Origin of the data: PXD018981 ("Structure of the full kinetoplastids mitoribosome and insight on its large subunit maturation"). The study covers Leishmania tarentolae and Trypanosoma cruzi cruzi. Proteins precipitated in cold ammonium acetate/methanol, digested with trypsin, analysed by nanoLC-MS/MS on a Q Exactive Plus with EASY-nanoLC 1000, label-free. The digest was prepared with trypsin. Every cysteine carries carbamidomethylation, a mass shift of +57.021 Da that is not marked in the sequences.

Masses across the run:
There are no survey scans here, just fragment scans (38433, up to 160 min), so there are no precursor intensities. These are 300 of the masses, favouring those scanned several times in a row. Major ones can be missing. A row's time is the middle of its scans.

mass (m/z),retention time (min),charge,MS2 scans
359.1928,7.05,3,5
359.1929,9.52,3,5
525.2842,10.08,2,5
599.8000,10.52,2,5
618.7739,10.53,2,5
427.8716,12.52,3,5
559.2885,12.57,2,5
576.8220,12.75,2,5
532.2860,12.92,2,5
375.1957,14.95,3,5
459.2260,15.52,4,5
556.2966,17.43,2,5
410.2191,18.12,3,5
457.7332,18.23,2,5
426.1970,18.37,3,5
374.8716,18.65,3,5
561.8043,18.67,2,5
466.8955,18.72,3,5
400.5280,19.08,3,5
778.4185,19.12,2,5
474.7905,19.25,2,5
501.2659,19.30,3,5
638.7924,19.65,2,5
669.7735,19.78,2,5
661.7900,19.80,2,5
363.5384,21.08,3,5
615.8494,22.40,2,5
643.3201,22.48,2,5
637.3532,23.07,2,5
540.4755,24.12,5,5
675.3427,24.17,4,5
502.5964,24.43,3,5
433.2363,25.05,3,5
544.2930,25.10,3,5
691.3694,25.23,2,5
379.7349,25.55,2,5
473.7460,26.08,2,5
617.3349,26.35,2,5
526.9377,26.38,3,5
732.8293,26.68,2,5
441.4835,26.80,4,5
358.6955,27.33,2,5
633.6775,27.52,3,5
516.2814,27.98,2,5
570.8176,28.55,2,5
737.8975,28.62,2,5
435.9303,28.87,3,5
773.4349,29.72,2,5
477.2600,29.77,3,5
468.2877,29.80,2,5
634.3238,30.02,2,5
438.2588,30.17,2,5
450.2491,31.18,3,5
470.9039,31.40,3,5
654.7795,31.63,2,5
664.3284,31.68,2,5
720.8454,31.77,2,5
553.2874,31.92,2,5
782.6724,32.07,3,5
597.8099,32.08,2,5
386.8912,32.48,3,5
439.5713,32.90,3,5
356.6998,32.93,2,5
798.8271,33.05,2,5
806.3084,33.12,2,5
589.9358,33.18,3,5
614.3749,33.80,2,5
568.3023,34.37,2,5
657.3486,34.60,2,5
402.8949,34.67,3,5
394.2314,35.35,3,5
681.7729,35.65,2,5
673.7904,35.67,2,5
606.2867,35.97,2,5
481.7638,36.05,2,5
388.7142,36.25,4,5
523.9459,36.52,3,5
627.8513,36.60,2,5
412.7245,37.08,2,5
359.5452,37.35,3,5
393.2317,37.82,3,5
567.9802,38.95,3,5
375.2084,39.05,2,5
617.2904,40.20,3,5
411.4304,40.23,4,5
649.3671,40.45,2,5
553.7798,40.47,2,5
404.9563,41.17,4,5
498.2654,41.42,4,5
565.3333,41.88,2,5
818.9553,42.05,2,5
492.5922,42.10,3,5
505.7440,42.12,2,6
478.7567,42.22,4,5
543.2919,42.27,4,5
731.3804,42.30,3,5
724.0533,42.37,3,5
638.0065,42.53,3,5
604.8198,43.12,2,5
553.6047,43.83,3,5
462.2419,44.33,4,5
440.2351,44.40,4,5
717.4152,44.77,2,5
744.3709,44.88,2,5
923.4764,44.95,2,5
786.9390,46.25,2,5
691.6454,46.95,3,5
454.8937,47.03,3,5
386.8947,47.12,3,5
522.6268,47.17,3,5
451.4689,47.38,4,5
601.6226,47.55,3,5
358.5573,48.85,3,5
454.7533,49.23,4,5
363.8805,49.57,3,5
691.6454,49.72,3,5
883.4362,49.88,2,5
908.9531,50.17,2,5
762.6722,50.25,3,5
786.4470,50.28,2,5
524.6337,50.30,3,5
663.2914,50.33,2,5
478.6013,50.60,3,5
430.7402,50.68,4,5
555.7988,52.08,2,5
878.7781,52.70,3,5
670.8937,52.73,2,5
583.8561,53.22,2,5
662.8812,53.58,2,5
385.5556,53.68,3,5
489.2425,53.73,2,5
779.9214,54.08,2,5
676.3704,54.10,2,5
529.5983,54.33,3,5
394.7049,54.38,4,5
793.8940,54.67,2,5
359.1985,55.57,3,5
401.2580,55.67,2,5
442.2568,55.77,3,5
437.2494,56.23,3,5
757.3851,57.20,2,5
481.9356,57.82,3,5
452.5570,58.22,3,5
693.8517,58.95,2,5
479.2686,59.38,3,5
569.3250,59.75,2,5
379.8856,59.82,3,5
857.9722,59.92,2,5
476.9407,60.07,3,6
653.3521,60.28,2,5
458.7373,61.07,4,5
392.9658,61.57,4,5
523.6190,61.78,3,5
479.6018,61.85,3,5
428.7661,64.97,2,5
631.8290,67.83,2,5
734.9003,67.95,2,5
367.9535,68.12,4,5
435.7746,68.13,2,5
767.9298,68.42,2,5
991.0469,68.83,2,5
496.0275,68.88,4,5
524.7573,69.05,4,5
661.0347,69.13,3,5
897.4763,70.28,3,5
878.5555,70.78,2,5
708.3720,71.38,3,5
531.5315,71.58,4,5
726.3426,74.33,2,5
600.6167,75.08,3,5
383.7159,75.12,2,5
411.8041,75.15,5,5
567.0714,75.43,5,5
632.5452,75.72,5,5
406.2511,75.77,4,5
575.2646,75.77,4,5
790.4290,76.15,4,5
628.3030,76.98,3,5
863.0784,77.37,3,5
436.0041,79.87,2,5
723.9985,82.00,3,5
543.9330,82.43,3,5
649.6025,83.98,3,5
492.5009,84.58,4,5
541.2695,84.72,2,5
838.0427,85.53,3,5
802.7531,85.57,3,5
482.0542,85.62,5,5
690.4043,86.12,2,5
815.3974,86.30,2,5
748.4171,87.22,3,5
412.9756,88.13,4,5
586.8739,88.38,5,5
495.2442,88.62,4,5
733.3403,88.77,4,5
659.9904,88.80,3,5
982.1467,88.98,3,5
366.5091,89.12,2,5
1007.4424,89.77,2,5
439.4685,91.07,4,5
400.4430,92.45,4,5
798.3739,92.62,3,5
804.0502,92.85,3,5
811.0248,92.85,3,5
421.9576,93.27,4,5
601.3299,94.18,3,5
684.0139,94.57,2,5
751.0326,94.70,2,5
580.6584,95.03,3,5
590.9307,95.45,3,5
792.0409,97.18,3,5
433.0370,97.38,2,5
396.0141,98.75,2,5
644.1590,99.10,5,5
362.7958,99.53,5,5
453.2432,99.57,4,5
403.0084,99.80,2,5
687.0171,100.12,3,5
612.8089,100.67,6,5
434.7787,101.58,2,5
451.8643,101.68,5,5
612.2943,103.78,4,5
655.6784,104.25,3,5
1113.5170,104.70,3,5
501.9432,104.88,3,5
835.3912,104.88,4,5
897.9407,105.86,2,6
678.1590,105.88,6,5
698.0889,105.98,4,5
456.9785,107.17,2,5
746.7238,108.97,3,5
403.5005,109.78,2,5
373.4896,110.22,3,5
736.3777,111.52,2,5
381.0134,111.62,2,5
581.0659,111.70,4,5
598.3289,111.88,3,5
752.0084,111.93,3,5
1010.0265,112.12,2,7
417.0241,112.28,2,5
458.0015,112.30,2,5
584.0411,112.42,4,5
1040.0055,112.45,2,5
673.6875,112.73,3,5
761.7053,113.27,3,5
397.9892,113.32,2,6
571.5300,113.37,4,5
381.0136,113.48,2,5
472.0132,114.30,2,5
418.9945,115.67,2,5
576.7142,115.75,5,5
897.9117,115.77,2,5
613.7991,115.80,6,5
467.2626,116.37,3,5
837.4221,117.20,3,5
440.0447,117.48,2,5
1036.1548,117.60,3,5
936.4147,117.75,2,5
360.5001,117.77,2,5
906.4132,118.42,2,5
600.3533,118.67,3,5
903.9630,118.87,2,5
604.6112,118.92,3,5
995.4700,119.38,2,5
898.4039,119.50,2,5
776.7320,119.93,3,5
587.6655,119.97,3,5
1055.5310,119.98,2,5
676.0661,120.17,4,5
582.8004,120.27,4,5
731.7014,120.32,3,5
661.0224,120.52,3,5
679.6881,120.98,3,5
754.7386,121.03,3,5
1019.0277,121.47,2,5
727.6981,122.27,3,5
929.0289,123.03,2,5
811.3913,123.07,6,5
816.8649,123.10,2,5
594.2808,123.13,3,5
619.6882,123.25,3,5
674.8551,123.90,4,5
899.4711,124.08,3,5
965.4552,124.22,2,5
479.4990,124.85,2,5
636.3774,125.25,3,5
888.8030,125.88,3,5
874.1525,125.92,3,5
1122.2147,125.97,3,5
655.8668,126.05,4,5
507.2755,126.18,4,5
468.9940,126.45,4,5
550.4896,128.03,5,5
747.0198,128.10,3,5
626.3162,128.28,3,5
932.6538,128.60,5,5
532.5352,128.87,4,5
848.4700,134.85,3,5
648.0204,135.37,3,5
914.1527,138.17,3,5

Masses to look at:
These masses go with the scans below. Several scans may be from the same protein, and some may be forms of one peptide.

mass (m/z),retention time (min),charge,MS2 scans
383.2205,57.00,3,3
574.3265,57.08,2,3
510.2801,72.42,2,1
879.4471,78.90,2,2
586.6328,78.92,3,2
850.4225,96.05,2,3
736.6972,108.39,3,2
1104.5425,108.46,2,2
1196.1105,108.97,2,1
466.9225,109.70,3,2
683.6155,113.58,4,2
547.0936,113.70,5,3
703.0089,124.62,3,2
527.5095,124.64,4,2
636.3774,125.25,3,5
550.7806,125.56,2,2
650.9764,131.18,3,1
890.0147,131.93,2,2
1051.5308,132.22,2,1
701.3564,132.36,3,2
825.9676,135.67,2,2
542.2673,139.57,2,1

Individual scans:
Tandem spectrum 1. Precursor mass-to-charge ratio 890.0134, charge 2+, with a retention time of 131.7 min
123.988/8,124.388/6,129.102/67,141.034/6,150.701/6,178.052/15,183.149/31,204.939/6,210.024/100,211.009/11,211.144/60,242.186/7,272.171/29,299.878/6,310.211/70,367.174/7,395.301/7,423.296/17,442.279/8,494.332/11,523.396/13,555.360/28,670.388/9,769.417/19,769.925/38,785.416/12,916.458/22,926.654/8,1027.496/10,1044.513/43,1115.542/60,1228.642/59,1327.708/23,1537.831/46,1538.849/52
Interpretation: KIPLVLAQMDDLGIPR, high, 99%
Annotated peaks:
* 183.149 = internal IP-CO
* 211.144 = internal IP
* 242.186 = b(2)+
* 272.171 = y(2)+
* 310.211 = internal PLV
* 423.296 = internal IPLV
* 442.279 = y(4)+
* 494.332 = internal PLVLA
* 555.360 = y(5)+
* 670.388 = y(6)+
* 769.417 = y(14)++
* 785.416 = y(7)+
* 916.458 = y(8)+
* 1027.496 = y(9)-NH3+
* 1044.513 = y(9)+
* 1115.542 = y(10)+
* 1228.642 = y(11)+
* 1327.708 = y(12)+
* 1537.831 = y(14)+

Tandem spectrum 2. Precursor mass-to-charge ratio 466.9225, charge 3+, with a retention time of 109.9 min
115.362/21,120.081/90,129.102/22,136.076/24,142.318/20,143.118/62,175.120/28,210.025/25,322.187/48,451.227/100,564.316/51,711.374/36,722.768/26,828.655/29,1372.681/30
Interpretation: AVKQFNFIEFR, high, 99%
Annotated peaks:
* 120.081 = immonium F
* 143.118 = a(2)+
* 175.120 = y(1)+
* 322.187 = y(2)+
* 451.227 = y(3)+
* 564.316 = y(4)+
* 711.374 = y(5)+

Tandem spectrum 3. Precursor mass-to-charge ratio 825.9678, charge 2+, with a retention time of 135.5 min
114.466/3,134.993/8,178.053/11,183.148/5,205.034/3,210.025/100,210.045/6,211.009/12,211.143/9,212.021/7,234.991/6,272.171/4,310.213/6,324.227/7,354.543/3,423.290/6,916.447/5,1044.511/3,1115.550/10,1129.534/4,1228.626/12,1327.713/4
Against scan 1, the neutral mass is about 128.09 Da lighter. Shared peaks include scan 1's y(2)+, y(8)+, y(9)+, y(10)+, y(11)+ and y(12)+.
Interpretation: IPLVLAQMDDLGIPR, high, 99%
Annotated peaks:
* 183.148 = a(2)+
* 211.143 = b(2)+
* 272.171 = y(2)+
* 310.213 = internal PLV
* 324.227 = b(3)+
* 423.290 = b(4)+
* 916.447 = y(8)+
* 1044.511 = y(9)+
* 1115.550 = y(10)+
* 1228.626 = y(11)+
* 1327.713 = y(12)+

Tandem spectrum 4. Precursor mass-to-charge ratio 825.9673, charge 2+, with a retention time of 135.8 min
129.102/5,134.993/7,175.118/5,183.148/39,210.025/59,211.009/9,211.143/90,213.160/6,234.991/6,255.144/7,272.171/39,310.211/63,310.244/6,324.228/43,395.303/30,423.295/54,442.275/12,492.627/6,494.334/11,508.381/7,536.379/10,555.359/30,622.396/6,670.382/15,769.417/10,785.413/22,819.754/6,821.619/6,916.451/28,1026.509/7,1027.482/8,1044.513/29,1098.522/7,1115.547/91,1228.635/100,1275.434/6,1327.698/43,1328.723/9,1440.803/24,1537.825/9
Same precursor as scan 3 and at about the same time. Recurring here: scan 3's b(3)+, b(4)+, y(2)+, y(8)+, y(9)+, y(10)+, y(11)+ and y(12)+.
Interpretation: IPLVLAQMDDLGIPR, high, 99%
Annotated peaks:
* 175.118 = y(1)+
* 183.148 = a(2)+
* 211.143 = b(2)+
* 213.160 = internal LV
* 255.144 = y(2)-NH3+
* 272.171 = y(2)+
* 310.211 = internal PLV
* 324.228 = b(3)+
* 395.303 = a(4)+
* 423.295 = b(4)+
* 442.275 = y(4)+
* 494.334 = internal PLVLA
* 508.381 = a(5)+
* 536.379 = b(5)+
* 555.359 = y(5)+
* 670.382 = y(6)+
* 769.417 = y(14)++
* 785.413 = y(7)+
* 916.451 = y(8)+
* 1026.509 = y(9)-H2O+
* 1027.482 = y(9)-NH3+
* 1044.513 = y(9)+
* 1098.522 = y(10)-NH3+
* 1115.547 = y(10)+
* 1228.635 = y(11)+
* 1327.698 = y(12)+
* 1537.825 = y(14)+

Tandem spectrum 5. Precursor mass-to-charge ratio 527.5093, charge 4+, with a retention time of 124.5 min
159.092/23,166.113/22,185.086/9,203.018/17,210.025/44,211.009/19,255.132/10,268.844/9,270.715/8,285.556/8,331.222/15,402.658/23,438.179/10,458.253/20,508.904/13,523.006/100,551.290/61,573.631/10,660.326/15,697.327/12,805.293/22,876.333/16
Interpretation: QFDRCDAIWQELVDRR, fairly high, 90%
Annotated peaks:
* 159.092 = immonium W
* 166.113 = y(2)++
* 331.222 = y(2)+
* 402.658 = b(6)-H2O++
* 438.179 = b(7)-H2O++
* 458.253 = y(7)++
* 523.006 = p-H2O++++
* 551.290 = y(8)++
* 660.326 = y(15)+++
* 805.293 = b(6)-NH3+
* 876.333 = b(7)-NH3+

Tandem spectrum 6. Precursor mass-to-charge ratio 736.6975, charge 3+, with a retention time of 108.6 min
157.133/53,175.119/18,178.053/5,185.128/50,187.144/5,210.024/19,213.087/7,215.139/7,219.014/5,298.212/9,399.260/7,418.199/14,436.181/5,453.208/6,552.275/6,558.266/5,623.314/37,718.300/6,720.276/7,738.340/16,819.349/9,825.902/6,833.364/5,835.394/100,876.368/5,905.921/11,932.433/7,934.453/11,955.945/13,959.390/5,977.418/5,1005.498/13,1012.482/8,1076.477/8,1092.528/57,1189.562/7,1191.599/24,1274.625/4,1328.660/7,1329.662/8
Interpretation: ALLTCGYTHVSAVPDAVYDR, high, 99%
Annotated peaks:
* 157.133 = a(2)+
* 175.119 = y(1)+
* 185.128 = b(2)+
* 187.144 = internal LT-CO
* 213.087 = internal PD
* 215.139 = internal LT
* 298.212 = b(3)+
* 399.260 = b(4)+
* 418.199 = y(7)++
* 436.181 = y(3)-NH3+
* 453.208 = y(3)+
* 552.275 = y(4)+
* 623.314 = y(5)+
* 738.340 = y(6)+
* 835.394 = y(7)+
* 934.453 = y(8)+
* 955.945 = y(17)++
* 1005.498 = y(9)+
* 1012.482 = y(18)++
* 1092.528 = y(10)+
* 1191.599 = y(11)+
* 1274.625 = b(12)+
* 1328.660 = y(12)+
* 1329.662 = y(12)+ isotope

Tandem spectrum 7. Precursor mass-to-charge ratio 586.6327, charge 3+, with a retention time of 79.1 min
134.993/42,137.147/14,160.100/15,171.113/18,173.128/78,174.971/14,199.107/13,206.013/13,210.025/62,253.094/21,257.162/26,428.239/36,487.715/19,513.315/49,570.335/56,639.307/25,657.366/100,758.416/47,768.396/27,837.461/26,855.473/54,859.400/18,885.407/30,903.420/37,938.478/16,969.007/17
Interpretation: SIVDHSYTPTSGPLQR, fairly high, 90%
Annotated peaks:
* 171.113 = internal TP-CO
* 173.128 = a(2)+
* 199.107 = internal TP
* 253.094 = internal DH
* 257.162 = y(4)++
* 428.239 = y(8)++
* 513.315 = y(4)+
* 570.335 = y(5)+
* 639.307 = b(6)+
* 657.366 = y(6)+
* 758.416 = y(7)+
* 837.461 = y(8)-H2O+
* 855.473 = y(8)+
* 885.407 = b(8)-H2O+
* 903.420 = b(8)+

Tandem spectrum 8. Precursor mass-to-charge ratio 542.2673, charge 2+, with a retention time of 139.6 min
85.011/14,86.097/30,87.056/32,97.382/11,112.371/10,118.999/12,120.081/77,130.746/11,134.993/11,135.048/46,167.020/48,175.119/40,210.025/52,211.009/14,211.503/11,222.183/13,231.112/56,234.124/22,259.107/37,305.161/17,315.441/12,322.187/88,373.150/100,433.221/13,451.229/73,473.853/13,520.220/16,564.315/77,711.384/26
Compared with scan 2, this peptide measures about 315.23 Da lighter. The peaks in common include scan 2's y(1)+, y(2)+, y(3)+, y(4)+ and y(5)+.
Interpretation: [-17.0265]-QFNFIEFR, high, 99%
Annotated peaks:
* 86.097 = immonium L/I
* 87.056 = immonium N
* 120.081 = immonium F
* 175.119 = y(1)+
* 231.112 = a(2)+
* 259.107 = b(2)+
* 305.161 = y(2)-NH3+
* 322.187 = y(2)+
* 373.150 = b(3)+
* 433.221 = y(3)-H2O+
* 451.229 = y(3)+
* 520.220 = b(4)+
* 564.315 = y(4)+
* 711.384 = y(5)+

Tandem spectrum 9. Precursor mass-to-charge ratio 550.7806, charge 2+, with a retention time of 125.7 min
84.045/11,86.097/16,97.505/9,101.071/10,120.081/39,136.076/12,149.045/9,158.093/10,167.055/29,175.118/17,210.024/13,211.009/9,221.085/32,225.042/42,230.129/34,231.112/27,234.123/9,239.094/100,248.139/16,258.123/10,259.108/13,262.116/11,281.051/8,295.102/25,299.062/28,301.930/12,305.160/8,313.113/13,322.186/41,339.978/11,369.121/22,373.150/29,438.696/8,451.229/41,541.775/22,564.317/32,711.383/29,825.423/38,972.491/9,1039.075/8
Compared with scan 8, this peptide measures about 17.03 Da heavier. Recurring here: that scan's y(1)+, y(2)+, y(3)+, y(4)+ and y(5)+.
Interpretation: QFNFIEFR, high, 99%
Annotated peaks:
* 84.045 = immonium E-H2O
* 86.097 = immonium L/I
* 101.071 = a(1)+
* 120.081 = immonium F
* 158.093 = y(1)-NH3+
* 175.118 = y(1)+
* 234.123 = internal FN-CO
* 248.139 = a(2)+
* 258.123 = b(2)-H2O+
* 259.108 = b(2)-NH3+
* 262.116 = internal FN
* 305.160 = y(2)-NH3+
* 322.186 = y(2)+
* 373.150 = b(3)-NH3+
* 451.229 = y(3)+
* 541.775 = p-H2O++
* 564.317 = y(4)+
* 711.383 = y(5)+
* 825.423 = y(6)+
* 972.491 = y(7)+

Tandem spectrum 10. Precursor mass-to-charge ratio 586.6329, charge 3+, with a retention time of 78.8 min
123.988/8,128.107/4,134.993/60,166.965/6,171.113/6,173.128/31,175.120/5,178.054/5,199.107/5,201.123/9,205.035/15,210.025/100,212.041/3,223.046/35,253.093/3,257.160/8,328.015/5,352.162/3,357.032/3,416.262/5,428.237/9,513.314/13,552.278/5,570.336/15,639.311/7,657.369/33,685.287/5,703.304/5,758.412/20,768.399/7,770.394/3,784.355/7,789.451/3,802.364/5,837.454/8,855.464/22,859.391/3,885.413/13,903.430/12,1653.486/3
Same precursor as scan 7 and at about the same time. Recurring here: that scan's b(8)+, y(4)+, y(4)++, y(5)+, y(6)+, y(7)+, y(8)+ and y(8)++.
Interpretation: SIVDHSYTPTSGPLQR, high, 99%
Annotated peaks:
* 171.113 = internal TP-CO
* 173.128 = a(2)+
* 175.120 = y(1)+
* 199.107 = internal TP
* 201.123 = b(2)+
* 253.093 = internal DH
* 257.160 = y(4)++
* 352.162 = internal VDH
* 416.262 = y(3)+
* 428.237 = y(8)++
* 513.314 = y(4)+
* 552.278 = b(5)+
* 570.336 = y(5)+
* 639.311 = b(6)+
* 657.369 = y(6)+
* 758.412 = y(7)+
* 784.355 = b(7)-H2O+
* 802.364 = b(7)+
* 837.454 = y(8)-H2O+
* 855.464 = y(8)+
* 885.413 = b(8)-H2O+
* 903.430 = b(8)+

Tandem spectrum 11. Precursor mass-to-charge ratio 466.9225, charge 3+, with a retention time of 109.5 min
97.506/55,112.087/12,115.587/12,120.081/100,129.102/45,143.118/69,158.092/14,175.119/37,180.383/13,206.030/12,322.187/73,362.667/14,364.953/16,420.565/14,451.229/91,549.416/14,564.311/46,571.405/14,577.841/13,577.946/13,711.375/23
The same precursor as scan 2 and at about the same time. The peaks in common include scan 2's y(1)+, y(2)+, y(3)+, y(4)+ and y(5)+.
Interpretation: AVKQFNFIEFR, high, 99%
Annotated peaks:
* 112.087 = immonium R-NH3
* 120.081 = immonium F
* 143.118 = a(2)+
* 158.092 = y(1)-NH3+
* 175.119 = y(1)+
* 322.187 = y(2)+
* 451.229 = y(3)+
* 564.311 = y(4)+
* 711.375 = y(5)+

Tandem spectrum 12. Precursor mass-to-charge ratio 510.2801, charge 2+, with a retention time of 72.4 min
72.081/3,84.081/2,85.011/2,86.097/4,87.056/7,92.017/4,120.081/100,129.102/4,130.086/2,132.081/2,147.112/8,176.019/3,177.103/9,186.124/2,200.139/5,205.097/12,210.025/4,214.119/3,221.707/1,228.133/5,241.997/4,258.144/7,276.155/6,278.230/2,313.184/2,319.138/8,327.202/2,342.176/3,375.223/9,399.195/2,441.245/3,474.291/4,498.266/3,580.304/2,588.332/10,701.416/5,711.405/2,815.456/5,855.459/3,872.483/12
Interpretation: FGNINVVEK, high, 99%
Annotated peaks:
* 72.081 = immonium V
* 84.081 = immonium K-NH3
* 86.097 = immonium L/I
* 87.056 = immonium N
* 120.081 = immonium F
* 129.102 = y(1)-H2O+
* 130.086 = y(1)-NH3+
* 147.112 = y(1)+
* 177.103 = a(2)+
* 186.124 = internal NV-CO
* 200.139 = internal NI-CO
* 205.097 = b(2)+
* 214.119 = internal NV
* 228.133 = internal NI
* 258.144 = y(2)-H2O+
* 276.155 = y(2)+
* 313.184 = internal NVV
* 319.138 = b(3)+
* 327.202 = internal INV
* 342.176 = internal NIN
* 375.223 = y(3)+
* 399.195 = internal GNIN
* 441.245 = internal NINV
* 474.291 = y(4)+
* 588.332 = y(5)+
* 701.416 = y(6)+
* 815.456 = y(7)+
* 855.459 = y(8)-NH3+
* 872.483 = y(8)+

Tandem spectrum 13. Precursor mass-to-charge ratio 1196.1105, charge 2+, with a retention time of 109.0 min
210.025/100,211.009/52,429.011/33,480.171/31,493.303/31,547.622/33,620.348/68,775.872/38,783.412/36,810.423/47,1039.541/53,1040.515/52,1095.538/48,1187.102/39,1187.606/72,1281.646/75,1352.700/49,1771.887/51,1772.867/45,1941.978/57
Interpretation: LAQHGLYQQASGIVDELHQQR, fairly high, 90%
Annotated peaks:
* 620.348 = b(6)+
* 783.412 = b(7)+
* 810.423 = y(6)+
* 1039.541 = b(9)+
* 1095.538 = y(19)-NH3++
* 1187.102 = p-H2O++
* 1187.606 = p-NH3++
* 1281.646 = y(11)+
* 1352.700 = y(12)+
* 1771.887 = y(15)+
* 1941.978 = y(17)+

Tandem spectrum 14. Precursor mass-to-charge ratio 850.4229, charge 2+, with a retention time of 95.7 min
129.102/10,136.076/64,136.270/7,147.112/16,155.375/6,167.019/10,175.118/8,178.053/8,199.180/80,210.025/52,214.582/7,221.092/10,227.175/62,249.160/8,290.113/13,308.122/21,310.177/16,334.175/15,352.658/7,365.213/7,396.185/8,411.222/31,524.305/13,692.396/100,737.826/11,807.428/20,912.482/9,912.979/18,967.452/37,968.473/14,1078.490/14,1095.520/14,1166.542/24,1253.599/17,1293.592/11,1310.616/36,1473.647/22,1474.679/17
Interpretation: ILYGSAQCDPALTYK, high, 99%
Annotated peaks:
* 129.102 = y(1)-H2O+
* 136.076 = immonium Y
* 147.112 = y(1)+
* 199.180 = a(2)+
* 221.092 = internal YG
* 227.175 = b(2)+
* 290.113 = internal YGS-H2O
* 308.122 = internal YGS
* 310.177 = y(2)+
* 334.175 = internal LYG
* 411.222 = y(3)+
* 524.305 = y(4)+
* 692.396 = y(6)+
* 807.428 = y(7)+
* 967.452 = y(8)+
* 1078.490 = y(9)-NH3+
* 1095.520 = y(9)+
* 1166.542 = y(10)+
* 1253.599 = y(11)+
* 1293.592 = y(12)-NH3+
* 1310.616 = y(12)+
* 1473.647 = y(13)+

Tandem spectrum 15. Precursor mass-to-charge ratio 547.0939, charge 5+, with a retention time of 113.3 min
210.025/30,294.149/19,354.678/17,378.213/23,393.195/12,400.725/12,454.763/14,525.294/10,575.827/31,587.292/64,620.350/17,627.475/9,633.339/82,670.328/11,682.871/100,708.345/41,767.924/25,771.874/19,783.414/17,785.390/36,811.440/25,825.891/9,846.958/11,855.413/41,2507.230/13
Interpretation: LAQHGLYQQASGIVDELHQQRALR, fairly high, 90%
Annotated peaks:
* 454.763 = y(7)++
* 575.827 = y(9)++
* 620.350 = b(6)+
* 633.339 = y(10)++
* 682.871 = y(11)++
* 767.924 = y(13)++
* 783.414 = b(7)+
* 811.440 = y(14)++
* 846.958 = y(15)++

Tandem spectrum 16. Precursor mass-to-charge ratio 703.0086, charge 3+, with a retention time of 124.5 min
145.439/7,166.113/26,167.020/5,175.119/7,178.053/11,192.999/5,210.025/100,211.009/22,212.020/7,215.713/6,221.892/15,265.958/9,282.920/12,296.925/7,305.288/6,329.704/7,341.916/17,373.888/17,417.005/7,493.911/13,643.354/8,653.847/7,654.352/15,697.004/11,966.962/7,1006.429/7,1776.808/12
Interpretation: QFDRCDAIWQELVDRR, fairly high, 90%
Annotated peaks:
* 166.113 = y(2)++
* 175.119 = y(1)+
* 329.704 = y(5)++
* 643.354 = y(10)++
* 697.004 = p-H2O+++
* 966.962 = b(15)++
* 1006.429 = b(8)+
* 1776.808 = b(14)+

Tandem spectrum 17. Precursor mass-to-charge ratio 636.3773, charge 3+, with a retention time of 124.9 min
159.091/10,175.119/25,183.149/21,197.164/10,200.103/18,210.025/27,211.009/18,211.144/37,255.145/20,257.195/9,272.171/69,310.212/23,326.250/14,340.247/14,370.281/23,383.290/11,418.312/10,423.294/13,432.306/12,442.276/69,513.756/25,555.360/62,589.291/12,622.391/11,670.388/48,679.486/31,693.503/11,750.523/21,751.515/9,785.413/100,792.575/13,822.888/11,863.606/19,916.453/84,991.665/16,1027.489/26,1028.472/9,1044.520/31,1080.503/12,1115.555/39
Compared with scan 1, the neutral mass is about 128.10 Da heavier. Recurring here: scan 1's y(2)+, y(4)+, y(5)+, y(6)+, y(7)+, y(8)+, y(9)+ and y(10)+. Moved by the same mass: that scan's b(2)+ to 370.281 (b(3)+ here).
Interpretation: KKIPLVLAQMDDLGIPR, high, 99%
Annotated peaks:
* 175.119 = y(1)+
* 183.149 = internal IP-CO
* 200.103 = internal AQ
* 211.144 = internal IP
* 255.145 = y(2)-NH3+
* 257.195 = b(2)+
* 272.171 = y(2)+
* 310.212 = internal PLV
* 340.247 = b(6)++
* 370.281 = b(3)+
* 423.294 = internal IPLV
* 432.306 = b(8)++
* 442.276 = y(4)+
* 513.756 = y(9)-H2O++
* 555.360 = y(5)+
* 622.391 = internal PLVLAQ
* 670.388 = y(6)+
* 679.486 = b(6)+
* 785.413 = y(7)+
* 792.575 = b(7)+
* 863.606 = b(8)+
* 916.453 = y(8)+
* 991.665 = b(9)+
* 1027.489 = y(9)-NH3+
* 1044.520 = y(9)+
* 1115.555 = y(10)+

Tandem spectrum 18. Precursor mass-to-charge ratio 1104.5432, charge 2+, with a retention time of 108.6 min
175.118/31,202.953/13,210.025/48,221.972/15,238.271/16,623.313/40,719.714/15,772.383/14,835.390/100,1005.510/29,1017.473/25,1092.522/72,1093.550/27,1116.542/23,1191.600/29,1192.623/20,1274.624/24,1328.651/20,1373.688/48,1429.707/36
The same neutral mass as scan 6, at another charge and at about the same time. The peaks in common include that scan's b(12)+, y(1)+, y(5)+, y(7)+, y(9)+, y(10)+, y(11)+ and y(12)+.
Interpretation: ALLTCGYTHVSAVPDAVYDR, fairly high, 90%
Annotated peaks:
* 175.118 = y(1)+
* 623.313 = y(5)+
* 835.390 = y(7)+
* 1005.510 = y(9)+
* 1017.473 = b(9)+
* 1092.522 = y(10)+
* 1116.542 = b(10)+
* 1191.600 = y(11)+
* 1274.624 = b(12)+
* 1328.651 = y(12)+
* 1373.688 = b(13)+
* 1429.707 = y(13)+

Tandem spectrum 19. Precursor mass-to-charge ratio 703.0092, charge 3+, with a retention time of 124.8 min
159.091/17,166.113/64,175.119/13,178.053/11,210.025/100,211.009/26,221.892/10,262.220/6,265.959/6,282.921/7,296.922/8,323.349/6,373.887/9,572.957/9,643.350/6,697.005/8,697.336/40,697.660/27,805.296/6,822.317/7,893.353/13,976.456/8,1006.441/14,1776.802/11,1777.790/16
Same precursor as scan 16 and at about the same time. Recurring here: that scan's b(8)+, b(14)+, y(1)+, y(2)++ and y(10)++.
Interpretation: QFDRCDAIWQELVDRR, fairly high, 90%
Annotated peaks:
* 159.091 = immonium W
* 166.113 = y(2)++
* 175.119 = y(1)+
* 572.957 = y(13)+++
* 643.350 = y(10)++
* 697.005 = p-H2O+++
* 697.336 = p-NH3+++
* 805.296 = b(6)-NH3+
* 822.317 = b(6)+
* 893.353 = b(7)+
* 1006.441 = b(8)+
* 1776.802 = b(14)+
* 1777.790 = b(14)+ isotope

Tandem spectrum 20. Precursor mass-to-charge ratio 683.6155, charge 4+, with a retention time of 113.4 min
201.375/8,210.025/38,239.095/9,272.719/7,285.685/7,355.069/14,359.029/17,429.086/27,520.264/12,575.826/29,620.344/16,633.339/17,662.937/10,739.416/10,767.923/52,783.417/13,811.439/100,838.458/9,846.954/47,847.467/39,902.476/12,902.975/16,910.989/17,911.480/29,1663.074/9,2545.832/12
Same neutral mass as scan 15, at another charge and at about the same time. Recurring here: scan 15's b(6)+, b(7)+, y(9)++, y(10)++, y(13)++, y(14)++ and y(15)++.
Interpretation: LAQHGLYQQASGIVDELHQQRALR, fairly high, 90%
Annotated peaks:
* 520.264 = b(9)++
* 575.826 = y(9)++
* 620.344 = b(6)+
* 633.339 = y(10)++
* 739.416 = y(12)++
* 767.923 = y(13)++
* 783.417 = b(7)+
* 811.439 = y(14)++
* 838.458 = y(15)-NH3++
* 846.954 = y(15)++
* 902.476 = y(16)-NH3++
* 902.975 = y(16)-NH3++ isotope
* 910.989 = y(16)++
* 911.480 = b(8)+

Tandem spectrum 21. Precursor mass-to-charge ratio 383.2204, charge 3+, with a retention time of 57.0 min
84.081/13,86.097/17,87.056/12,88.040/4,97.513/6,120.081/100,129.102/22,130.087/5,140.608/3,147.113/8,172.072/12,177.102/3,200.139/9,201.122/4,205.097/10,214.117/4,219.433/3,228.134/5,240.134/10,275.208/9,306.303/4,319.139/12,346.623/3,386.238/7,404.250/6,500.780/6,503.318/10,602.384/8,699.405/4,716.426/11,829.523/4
Relative to scan 12, this peptide measures about 128.09 Da heavier. Shared peaks include that scan's b(2)+, b(3)+ and y(1)+. Moved by the same mass: that scan's y(2)+ to 404.250 (y(3)+ here), y(3)+ to 503.318 (y(4)+ here), y(4)+ to 602.384 (y(5)+ here), y(5)+ to 716.426 (y(6)+ here).
Interpretation: FGNINVVEKK, high, 99%
Annotated peaks:
* 84.081 = immonium K-NH3
* 86.097 = immonium L/I
* 87.056 = immonium N
* 120.081 = immonium F
* 129.102 = y(1)-H2O+
* 130.087 = y(1)-NH3+
* 147.113 = y(1)+
* 172.072 = internal GN
* 177.102 = a(2)+
* 200.139 = internal NI-CO
* 205.097 = b(2)+
* 214.117 = internal NV
* 228.134 = internal NI
* 275.208 = y(2)+
* 319.139 = b(3)+
* 386.238 = y(3)-H2O+
* 404.250 = y(3)+
* 503.318 = y(4)+
* 602.384 = y(5)+
* 699.405 = y(6)-NH3+
* 716.426 = y(6)+

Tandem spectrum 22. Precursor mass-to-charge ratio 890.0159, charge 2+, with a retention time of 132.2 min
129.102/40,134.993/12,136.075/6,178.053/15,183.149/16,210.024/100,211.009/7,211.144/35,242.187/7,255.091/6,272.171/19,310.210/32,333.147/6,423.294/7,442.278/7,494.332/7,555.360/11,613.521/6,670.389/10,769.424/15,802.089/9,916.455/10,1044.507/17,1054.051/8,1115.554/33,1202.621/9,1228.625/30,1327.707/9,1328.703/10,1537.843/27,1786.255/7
Same precursor as scan 1 and at about the same time. The peaks in common include scan 1's y(6)+, y(8)+, y(9)+, y(10)+, y(11)+, y(12)+, y(14)+ and y(14)++.
Interpretation: KIPLVLAQMDDLGIPR, high, 99%
Annotated peaks:
* 242.187 = b(2)+
* 272.171 = y(2)+
* 310.210 = internal PLV
* 423.294 = internal IPLV
* 442.278 = y(4)+
* 494.332 = internal PLVLA
* 555.360 = y(5)+
* 670.389 = y(6)+
* 769.424 = y(14)++
* 916.455 = y(8)+
* 1044.507 = y(9)+
* 1115.554 = y(10)+
* 1228.625 = y(11)+
* 1327.707 = y(12)+
* 1328.703 = y(12)+ isotope
* 1537.843 = y(14)+

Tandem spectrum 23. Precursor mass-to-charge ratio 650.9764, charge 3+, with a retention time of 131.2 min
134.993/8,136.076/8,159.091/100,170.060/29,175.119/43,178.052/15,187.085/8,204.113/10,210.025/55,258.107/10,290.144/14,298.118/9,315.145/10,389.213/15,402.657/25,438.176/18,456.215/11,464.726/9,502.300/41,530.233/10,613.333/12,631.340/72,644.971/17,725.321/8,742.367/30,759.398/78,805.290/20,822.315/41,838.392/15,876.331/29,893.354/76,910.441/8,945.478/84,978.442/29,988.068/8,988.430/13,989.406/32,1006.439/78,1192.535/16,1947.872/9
Relative to scan 19, the neutral mass is about 156.10 Da lighter. Shared peaks include scan 19's b(6)+, b(7)+, b(8)+ and y(1)+.
Interpretation: QFDRCDAIWQELVDR, high, 99%
Annotated peaks:
* 159.091 = immonium W
* 175.119 = y(1)+
* 258.107 = internal QE
* 290.144 = y(2)+
* 315.145 = internal WQ
* 389.213 = y(3)+
* 402.657 = b(6)-H2O++
* 438.176 = b(7)-H2O++
* 464.726 = y(7)-NH3++
* 502.300 = y(4)+
* 530.233 = b(4)-NH3+
* 613.333 = y(5)-H2O+
* 631.340 = y(5)+
* 644.971 = p-H2O+++
* 742.367 = y(6)-NH3+
* 759.398 = y(6)+
* 805.290 = b(6)-NH3+
* 822.315 = b(6)+
* 838.392 = y(13)++
* 876.331 = b(7)-NH3+
* 893.354 = b(7)+
* 945.478 = y(7)+
* 978.442 = a(8)+
* 988.430 = b(8)-H2O+
* 989.406 = b(8)-NH3+
* 1006.439 = b(8)+

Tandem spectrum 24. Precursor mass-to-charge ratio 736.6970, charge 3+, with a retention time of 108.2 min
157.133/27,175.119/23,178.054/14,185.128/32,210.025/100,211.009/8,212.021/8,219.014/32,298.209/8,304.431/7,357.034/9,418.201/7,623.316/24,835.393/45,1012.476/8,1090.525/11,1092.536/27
Same precursor as scan 6 and at about the same time. Recurring here: that scan's b(2)+, b(3)+, y(1)+, y(5)+, y(7)+, y(7)++, y(10)+ and y(18)++.
Interpretation: ALLTCGYTHVSAVPDAVYDR, fairly high, 90%
Annotated peaks:
* 157.133 = a(2)+
* 175.119 = y(1)+
* 185.128 = b(2)+
* 298.209 = b(3)+
* 418.201 = y(7)++
* 623.316 = y(5)+
* 835.393 = y(7)+
* 1012.476 = y(18)++
* 1092.536 = y(10)+

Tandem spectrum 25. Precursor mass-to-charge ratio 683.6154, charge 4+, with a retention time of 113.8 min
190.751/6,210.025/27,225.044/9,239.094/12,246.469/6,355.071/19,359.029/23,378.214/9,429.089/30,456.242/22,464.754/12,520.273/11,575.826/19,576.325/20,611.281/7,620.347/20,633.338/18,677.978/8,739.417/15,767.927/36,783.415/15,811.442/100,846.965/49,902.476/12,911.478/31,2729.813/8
Same precursor as scan 20 and at about the same time. The peaks in common include scan 20's b(8)+, b(9)++, y(9)++, y(10)++, y(12)++, y(13)++, y(14)++ and y(15)++.
Interpretation: LAQHGLYQQASGIVDELHQQRALR, fairly high, 90%
Annotated peaks:
* 456.242 = b(8)++
* 520.273 = b(9)++
* 575.826 = y(9)++
* 576.325 = y(9)++ isotope
* 620.347 = b(6)+
* 633.338 = y(10)++
* 739.417 = y(12)++
* 767.927 = y(13)++
* 783.415 = b(7)+
* 811.442 = y(14)++
* 846.965 = y(15)++
* 902.476 = y(16)-NH3++
* 911.478 = b(8)+

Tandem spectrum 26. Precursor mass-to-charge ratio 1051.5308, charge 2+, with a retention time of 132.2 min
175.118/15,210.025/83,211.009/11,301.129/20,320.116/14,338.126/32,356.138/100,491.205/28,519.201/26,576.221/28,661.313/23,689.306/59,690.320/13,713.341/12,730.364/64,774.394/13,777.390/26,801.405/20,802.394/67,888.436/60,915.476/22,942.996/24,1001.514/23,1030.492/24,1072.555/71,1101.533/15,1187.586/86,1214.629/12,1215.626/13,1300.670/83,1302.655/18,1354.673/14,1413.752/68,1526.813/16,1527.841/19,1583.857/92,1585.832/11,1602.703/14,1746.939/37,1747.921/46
Interpretation: MSHYGLLIDALSAPCLGQR, high, 99%
Annotated peaks:
* 175.118 = y(1)+
* 301.129 = internal HY
* 338.126 = b(3)-H2O+
* 356.138 = b(3)+
* 491.205 = a(4)+
* 519.201 = b(4)+
* 576.221 = b(5)+
* 661.313 = a(6)+
* 689.306 = b(6)+
* 713.341 = y(6)-NH3+
* 730.364 = y(6)+
* 774.394 = a(7)+
* 801.405 = y(7)+
* 802.394 = b(7)+
* 888.436 = y(8)+
* 915.476 = b(8)+
* 1001.514 = y(9)+
* 1030.492 = b(9)+
* 1072.555 = y(10)+
* 1101.533 = b(10)+
* 1187.586 = y(11)+
* 1214.629 = b(11)+
* 1215.626 = b(11)+ isotope
* 1300.670 = y(12)+
* 1354.673 = b(13)-H2O+
* 1413.752 = y(13)+
* 1526.813 = y(14)+
* 1583.857 = y(15)+
* 1746.939 = y(16)+

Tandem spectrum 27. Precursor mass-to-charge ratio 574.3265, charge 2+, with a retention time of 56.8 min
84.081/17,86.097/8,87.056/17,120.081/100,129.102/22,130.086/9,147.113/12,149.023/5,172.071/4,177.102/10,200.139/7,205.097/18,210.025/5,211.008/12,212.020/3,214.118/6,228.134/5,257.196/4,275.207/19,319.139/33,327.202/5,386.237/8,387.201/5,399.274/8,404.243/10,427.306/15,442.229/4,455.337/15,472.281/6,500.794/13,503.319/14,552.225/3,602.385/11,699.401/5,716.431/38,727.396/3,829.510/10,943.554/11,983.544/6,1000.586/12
The same neutral mass as scan 21, at another charge and at about the same time. Recurring here: scan 21's b(2)+, b(3)+, y(1)+, y(2)+, y(3)+, y(4)+, y(5)+ and y(6)+.
Interpretation: FGNINVVEKK, high, 99%
Annotated peaks:
* 84.081 = immonium K-NH3
* 86.097 = immonium L/I
* 87.056 = immonium N
* 120.081 = immonium F
* 129.102 = y(1)-H2O+
* 130.086 = y(1)-NH3+
* 147.113 = y(1)+
* 172.071 = internal GN
* 177.102 = a(2)+
* 200.139 = internal NI-CO
* 205.097 = b(2)+
* 214.118 = internal NV
* 228.134 = internal NI
* 257.196 = y(2)-H2O+
* 275.207 = y(2)+
* 319.139 = b(3)+
* 327.202 = internal INV
* 386.237 = y(3)-H2O+
* 404.243 = y(3)+
* 442.229 = internal NVVE
* 472.281 = y(8)++
* 500.794 = y(9)++
* 503.319 = y(4)+
* 602.385 = y(5)+
* 699.401 = y(6)-NH3+
* 716.431 = y(6)+
* 829.510 = y(7)+
* 943.554 = y(8)+
* 983.544 = b(9)-H2O+
* 1000.586 = y(9)+

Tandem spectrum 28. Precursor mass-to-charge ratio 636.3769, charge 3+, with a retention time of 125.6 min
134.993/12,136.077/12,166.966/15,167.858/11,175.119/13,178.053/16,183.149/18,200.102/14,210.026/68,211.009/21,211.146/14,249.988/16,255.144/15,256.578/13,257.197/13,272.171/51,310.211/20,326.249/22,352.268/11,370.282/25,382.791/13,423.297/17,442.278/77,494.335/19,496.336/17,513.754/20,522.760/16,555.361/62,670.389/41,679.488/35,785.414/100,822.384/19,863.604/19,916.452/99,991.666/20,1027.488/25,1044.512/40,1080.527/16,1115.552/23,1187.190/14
The same precursor as scan 17. The peaks in common include scan 17's y(2)+, y(4)+, y(5)+, y(6)+, y(7)+, y(8)+, y(9)+ and y(10)+.
Interpretation: KKIPLVLAQMDDLGIPR, high, 99%
Annotated peaks:
* 175.119 = y(1)+
* 183.149 = internal IP-CO
* 200.102 = internal AQ
* 211.146 = internal IP
* 255.144 = y(2)-NH3+
* 257.197 = b(2)+
* 272.171 = y(2)+
* 310.211 = internal PLV
* 352.268 = b(3)-H2O+
* 370.282 = b(3)+
* 423.297 = internal IPLV
* 442.278 = y(4)+
* 494.335 = internal PLVLA
* 496.336 = b(9)++
* 513.754 = y(9)-H2O++
* 522.760 = y(9)++
* 555.361 = y(5)+
* 670.389 = y(6)+
* 679.488 = b(6)+
* 785.414 = y(7)+
* 863.604 = b(8)+
* 916.452 = y(8)+
* 991.666 = b(9)+
* 1027.488 = y(9)-NH3+
* 1044.512 = y(9)+
* 1115.552 = y(10)+

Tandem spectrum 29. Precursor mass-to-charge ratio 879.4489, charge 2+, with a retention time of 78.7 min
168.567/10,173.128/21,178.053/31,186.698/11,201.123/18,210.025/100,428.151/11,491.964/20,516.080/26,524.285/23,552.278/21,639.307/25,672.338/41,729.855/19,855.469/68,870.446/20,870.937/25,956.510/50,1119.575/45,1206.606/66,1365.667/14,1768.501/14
The same neutral mass as scan 10, at another charge and at about the same time. The peaks in common include that scan's b(2)+, b(5)+, b(6)+ and y(8)+.
Interpretation: SIVDHSYTPTSGPLQR, fairly high, 90%
Annotated peaks:
* 173.128 = a(2)+
* 201.123 = b(2)+
* 524.285 = a(5)+
* 552.278 = b(5)+
* 639.307 = b(6)+
* 672.338 = y(12)++
* 729.855 = y(13)++
* 855.469 = y(8)+
* 870.446 = p-H2O++
* 870.937 = p-NH3++
* 956.510 = y(9)+
* 1119.575 = y(10)+
* 1206.606 = y(11)+

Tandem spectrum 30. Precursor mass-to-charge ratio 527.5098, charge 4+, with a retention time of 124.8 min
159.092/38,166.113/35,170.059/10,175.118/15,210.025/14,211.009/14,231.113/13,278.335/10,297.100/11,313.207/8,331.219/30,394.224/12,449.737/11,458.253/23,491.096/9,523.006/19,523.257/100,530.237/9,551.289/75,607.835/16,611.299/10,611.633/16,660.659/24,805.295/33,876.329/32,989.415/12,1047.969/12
The same precursor as scan 5 and at about the same time. Recurring here: that scan's y(2)+, y(2)++, y(7)++ and y(8)++.
Interpretation: QFDRCDAIWQELVDRR, fairly high, 90%
Annotated peaks:
* 159.092 = immonium W
* 166.113 = y(2)++
* 175.118 = y(1)+
* 313.207 = y(2)-H2O+
* 331.219 = y(2)+
* 394.224 = y(6)++
* 449.737 = y(7)-NH3++
* 458.253 = y(7)++
* 523.006 = p-H2O++++
* 523.257 = p-NH3++++
* 530.237 = b(4)-NH3+
* 551.289 = y(8)++
* 607.835 = y(9)++
* 611.299 = y(14)+++
* 611.633 = y(14)+++ isotope
* 805.295 = b(6)-NH3+
* 876.329 = b(7)-NH3+
* 989.415 = b(8)-NH3+

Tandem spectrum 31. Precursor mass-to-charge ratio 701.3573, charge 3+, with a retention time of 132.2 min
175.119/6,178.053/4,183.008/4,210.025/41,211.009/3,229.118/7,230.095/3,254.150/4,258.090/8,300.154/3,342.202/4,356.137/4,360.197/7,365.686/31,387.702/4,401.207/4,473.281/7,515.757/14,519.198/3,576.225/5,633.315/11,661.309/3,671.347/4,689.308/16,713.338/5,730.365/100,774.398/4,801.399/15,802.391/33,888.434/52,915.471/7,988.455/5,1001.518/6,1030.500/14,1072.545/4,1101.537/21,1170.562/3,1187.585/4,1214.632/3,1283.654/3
Same neutral mass as scan 26, in a different charge state and at about the same time. Recurring here: that scan's b(11)+, y(1)+, y(6)+, y(7)+, y(8)+, y(9)+, y(10)+ and y(11)+.
Interpretation: MSHYGLLIDALSAPCLGQR, high, 99%
Annotated peaks:
* 175.119 = y(1)+
* 229.118 = internal ID
* 230.095 = internal PC-CO
* 258.090 = internal PC
* 300.154 = internal IDA
* 342.202 = internal LID
* 356.137 = b(3)+
* 360.197 = y(3)+
* 365.686 = y(6)++
* 401.207 = y(7)++
* 473.281 = y(4)+
* 515.757 = b(9)++
* 519.198 = b(4)+
* 576.225 = b(5)+
* 633.315 = y(5)+
* 661.309 = a(6)+
* 689.308 = b(6)+
* 713.338 = y(6)-NH3+
* 730.365 = y(6)+
* 774.398 = a(7)+
* 801.399 = y(7)+
* 802.391 = b(7)+
* 888.434 = y(8)+
* 915.471 = b(8)+
* 1001.518 = y(9)+
* 1030.500 = b(9)+
* 1072.545 = y(10)+
* 1101.537 = b(10)+
* 1170.562 = y(11)-NH3+
* 1187.585 = y(11)+
* 1214.632 = b(11)+
* 1283.654 = b(12)-H2O+

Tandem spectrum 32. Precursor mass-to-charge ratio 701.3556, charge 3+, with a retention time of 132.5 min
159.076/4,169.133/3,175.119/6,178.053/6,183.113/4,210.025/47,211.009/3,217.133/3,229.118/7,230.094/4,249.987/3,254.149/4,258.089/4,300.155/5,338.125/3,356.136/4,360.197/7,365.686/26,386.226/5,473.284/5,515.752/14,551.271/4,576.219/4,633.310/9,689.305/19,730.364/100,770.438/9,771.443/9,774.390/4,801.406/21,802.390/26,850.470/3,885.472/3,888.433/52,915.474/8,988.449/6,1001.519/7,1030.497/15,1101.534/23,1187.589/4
Same neutral mass as scan 26, in a different charge state and at about the same time. The peaks in common include scan 26's b(9)+, b(10)+, y(1)+, y(6)+, y(7)+, y(8)+, y(9)+ and y(11)+.
Interpretation: MSHYGLLIDALSAPCLGQR, high, 99%
Annotated peaks:
* 159.076 = internal SA
* 175.119 = y(1)+
* 229.118 = internal ID
* 230.094 = internal PC-CO
* 258.089 = internal PC
* 300.155 = internal IDA
* 338.125 = b(3)-H2O+
* 356.136 = b(3)+
* 360.197 = y(3)+
* 365.686 = y(6)++
* 473.284 = y(4)+
* 515.752 = b(9)++
* 551.271 = b(10)++
* 576.219 = b(5)+
* 633.310 = y(5)+
* 689.305 = b(6)+
* 730.364 = y(6)+
* 774.390 = a(7)+
* 801.406 = y(7)+
* 802.390 = b(7)+
* 888.433 = y(8)+
* 915.474 = b(8)+
* 1001.519 = y(9)+
* 1030.497 = b(9)+
* 1101.534 = b(10)+
* 1187.589 = y(11)+

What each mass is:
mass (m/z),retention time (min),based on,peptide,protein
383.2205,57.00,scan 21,FGNINVVEKK,Uncharacterized protein (A0A7J6Y4Y3)
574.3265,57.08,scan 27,FGNINVVEKK,Uncharacterized protein (A0A7J6Y4Y3)
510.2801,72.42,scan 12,FGNINVVEK,Uncharacterized protein (A0A7J6Y4Y3)
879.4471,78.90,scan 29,SIVDHSYTPTSGPLQR,Uncharacterized protein (A0A7J6Y4Y3)
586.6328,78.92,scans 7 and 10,SIVDHSYTPTSGPLQR,Uncharacterized protein (A0A7J6Y4Y3)
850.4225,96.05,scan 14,ILYGSAQCDPALTYK,Uncharacterized protein (A0A7J6Y4Y3)
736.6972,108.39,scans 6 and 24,ALLTCGYTHVSAVPDAVYDR,Uncharacterized protein (A0A7J6Y4Y3)
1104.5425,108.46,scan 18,ALLTCGYTHVSAVPDAVYDR,Uncharacterized protein (A0A7J6Y4Y3)
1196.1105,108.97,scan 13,LAQHGLYQQASGIVDELHQQR,Uncharacterized protein (A0A7J6Y4Y3)
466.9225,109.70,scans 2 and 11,AVKQFNFIEFR,Uncharacterized protein (A0A7J6Y4Y3)
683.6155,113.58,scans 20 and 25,LAQHGLYQQASGIVDELHQQRALR,Uncharacterized protein (A0A7J6Y4Y3)
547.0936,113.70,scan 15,LAQHGLYQQASGIVDELHQQRALR,Uncharacterized protein (A0A7J6Y4Y3)
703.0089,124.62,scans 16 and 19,QFDRCDAIWQELVDRR,Uncharacterized protein (A0A7J6Y4Y3)
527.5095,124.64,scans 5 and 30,QFDRCDAIWQELVDRR,Uncharacterized protein (A0A7J6Y4Y3)
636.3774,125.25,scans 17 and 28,KKIPLVLAQMDDLGIPR,Uncharacterized protein (A0A7J6Y4Y3)
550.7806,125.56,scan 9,QFNFIEFR,Uncharacterized protein (A0A7J6Y4Y3)
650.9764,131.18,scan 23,QFDRCDAIWQELVDR,Uncharacterized protein (A0A7J6Y4Y3)
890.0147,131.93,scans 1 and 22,KIPLVLAQMDDLGIPR,Uncharacterized protein (A0A7J6Y4Y3)
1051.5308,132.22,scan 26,MSHYGLLIDALSAPCLGQR,Uncharacterized protein (A0A7J6Y4Y3)
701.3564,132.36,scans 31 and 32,MSHYGLLIDALSAPCLGQR,Uncharacterized protein (A0A7J6Y4Y3)
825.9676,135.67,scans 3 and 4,IPLVLAQMDDLGIPR,Uncharacterized protein (A0A7J6Y4Y3)
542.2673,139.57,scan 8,[-17.0265]-QFNFIEFR,Uncharacterized protein (A0A7J6Y4Y3)

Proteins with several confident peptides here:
- Scans 1, 2, 3, 4, 5, 6, 7, 8, 9, 10, 11, 12, 13, 14, 15, 16, 17, 18, 19, 20, 21, 22, 23, 24, 25, 26, 27, 28, 29, 30, 31 and 32: 15 peptides of Uncharacterized protein (ECC02_005518, A0A7J6Y4Y3, Trypanosoma cruzi). These scans cover residues 103-160, 215-234, 295-310, 325-366 and 397-407 of its 581 residues.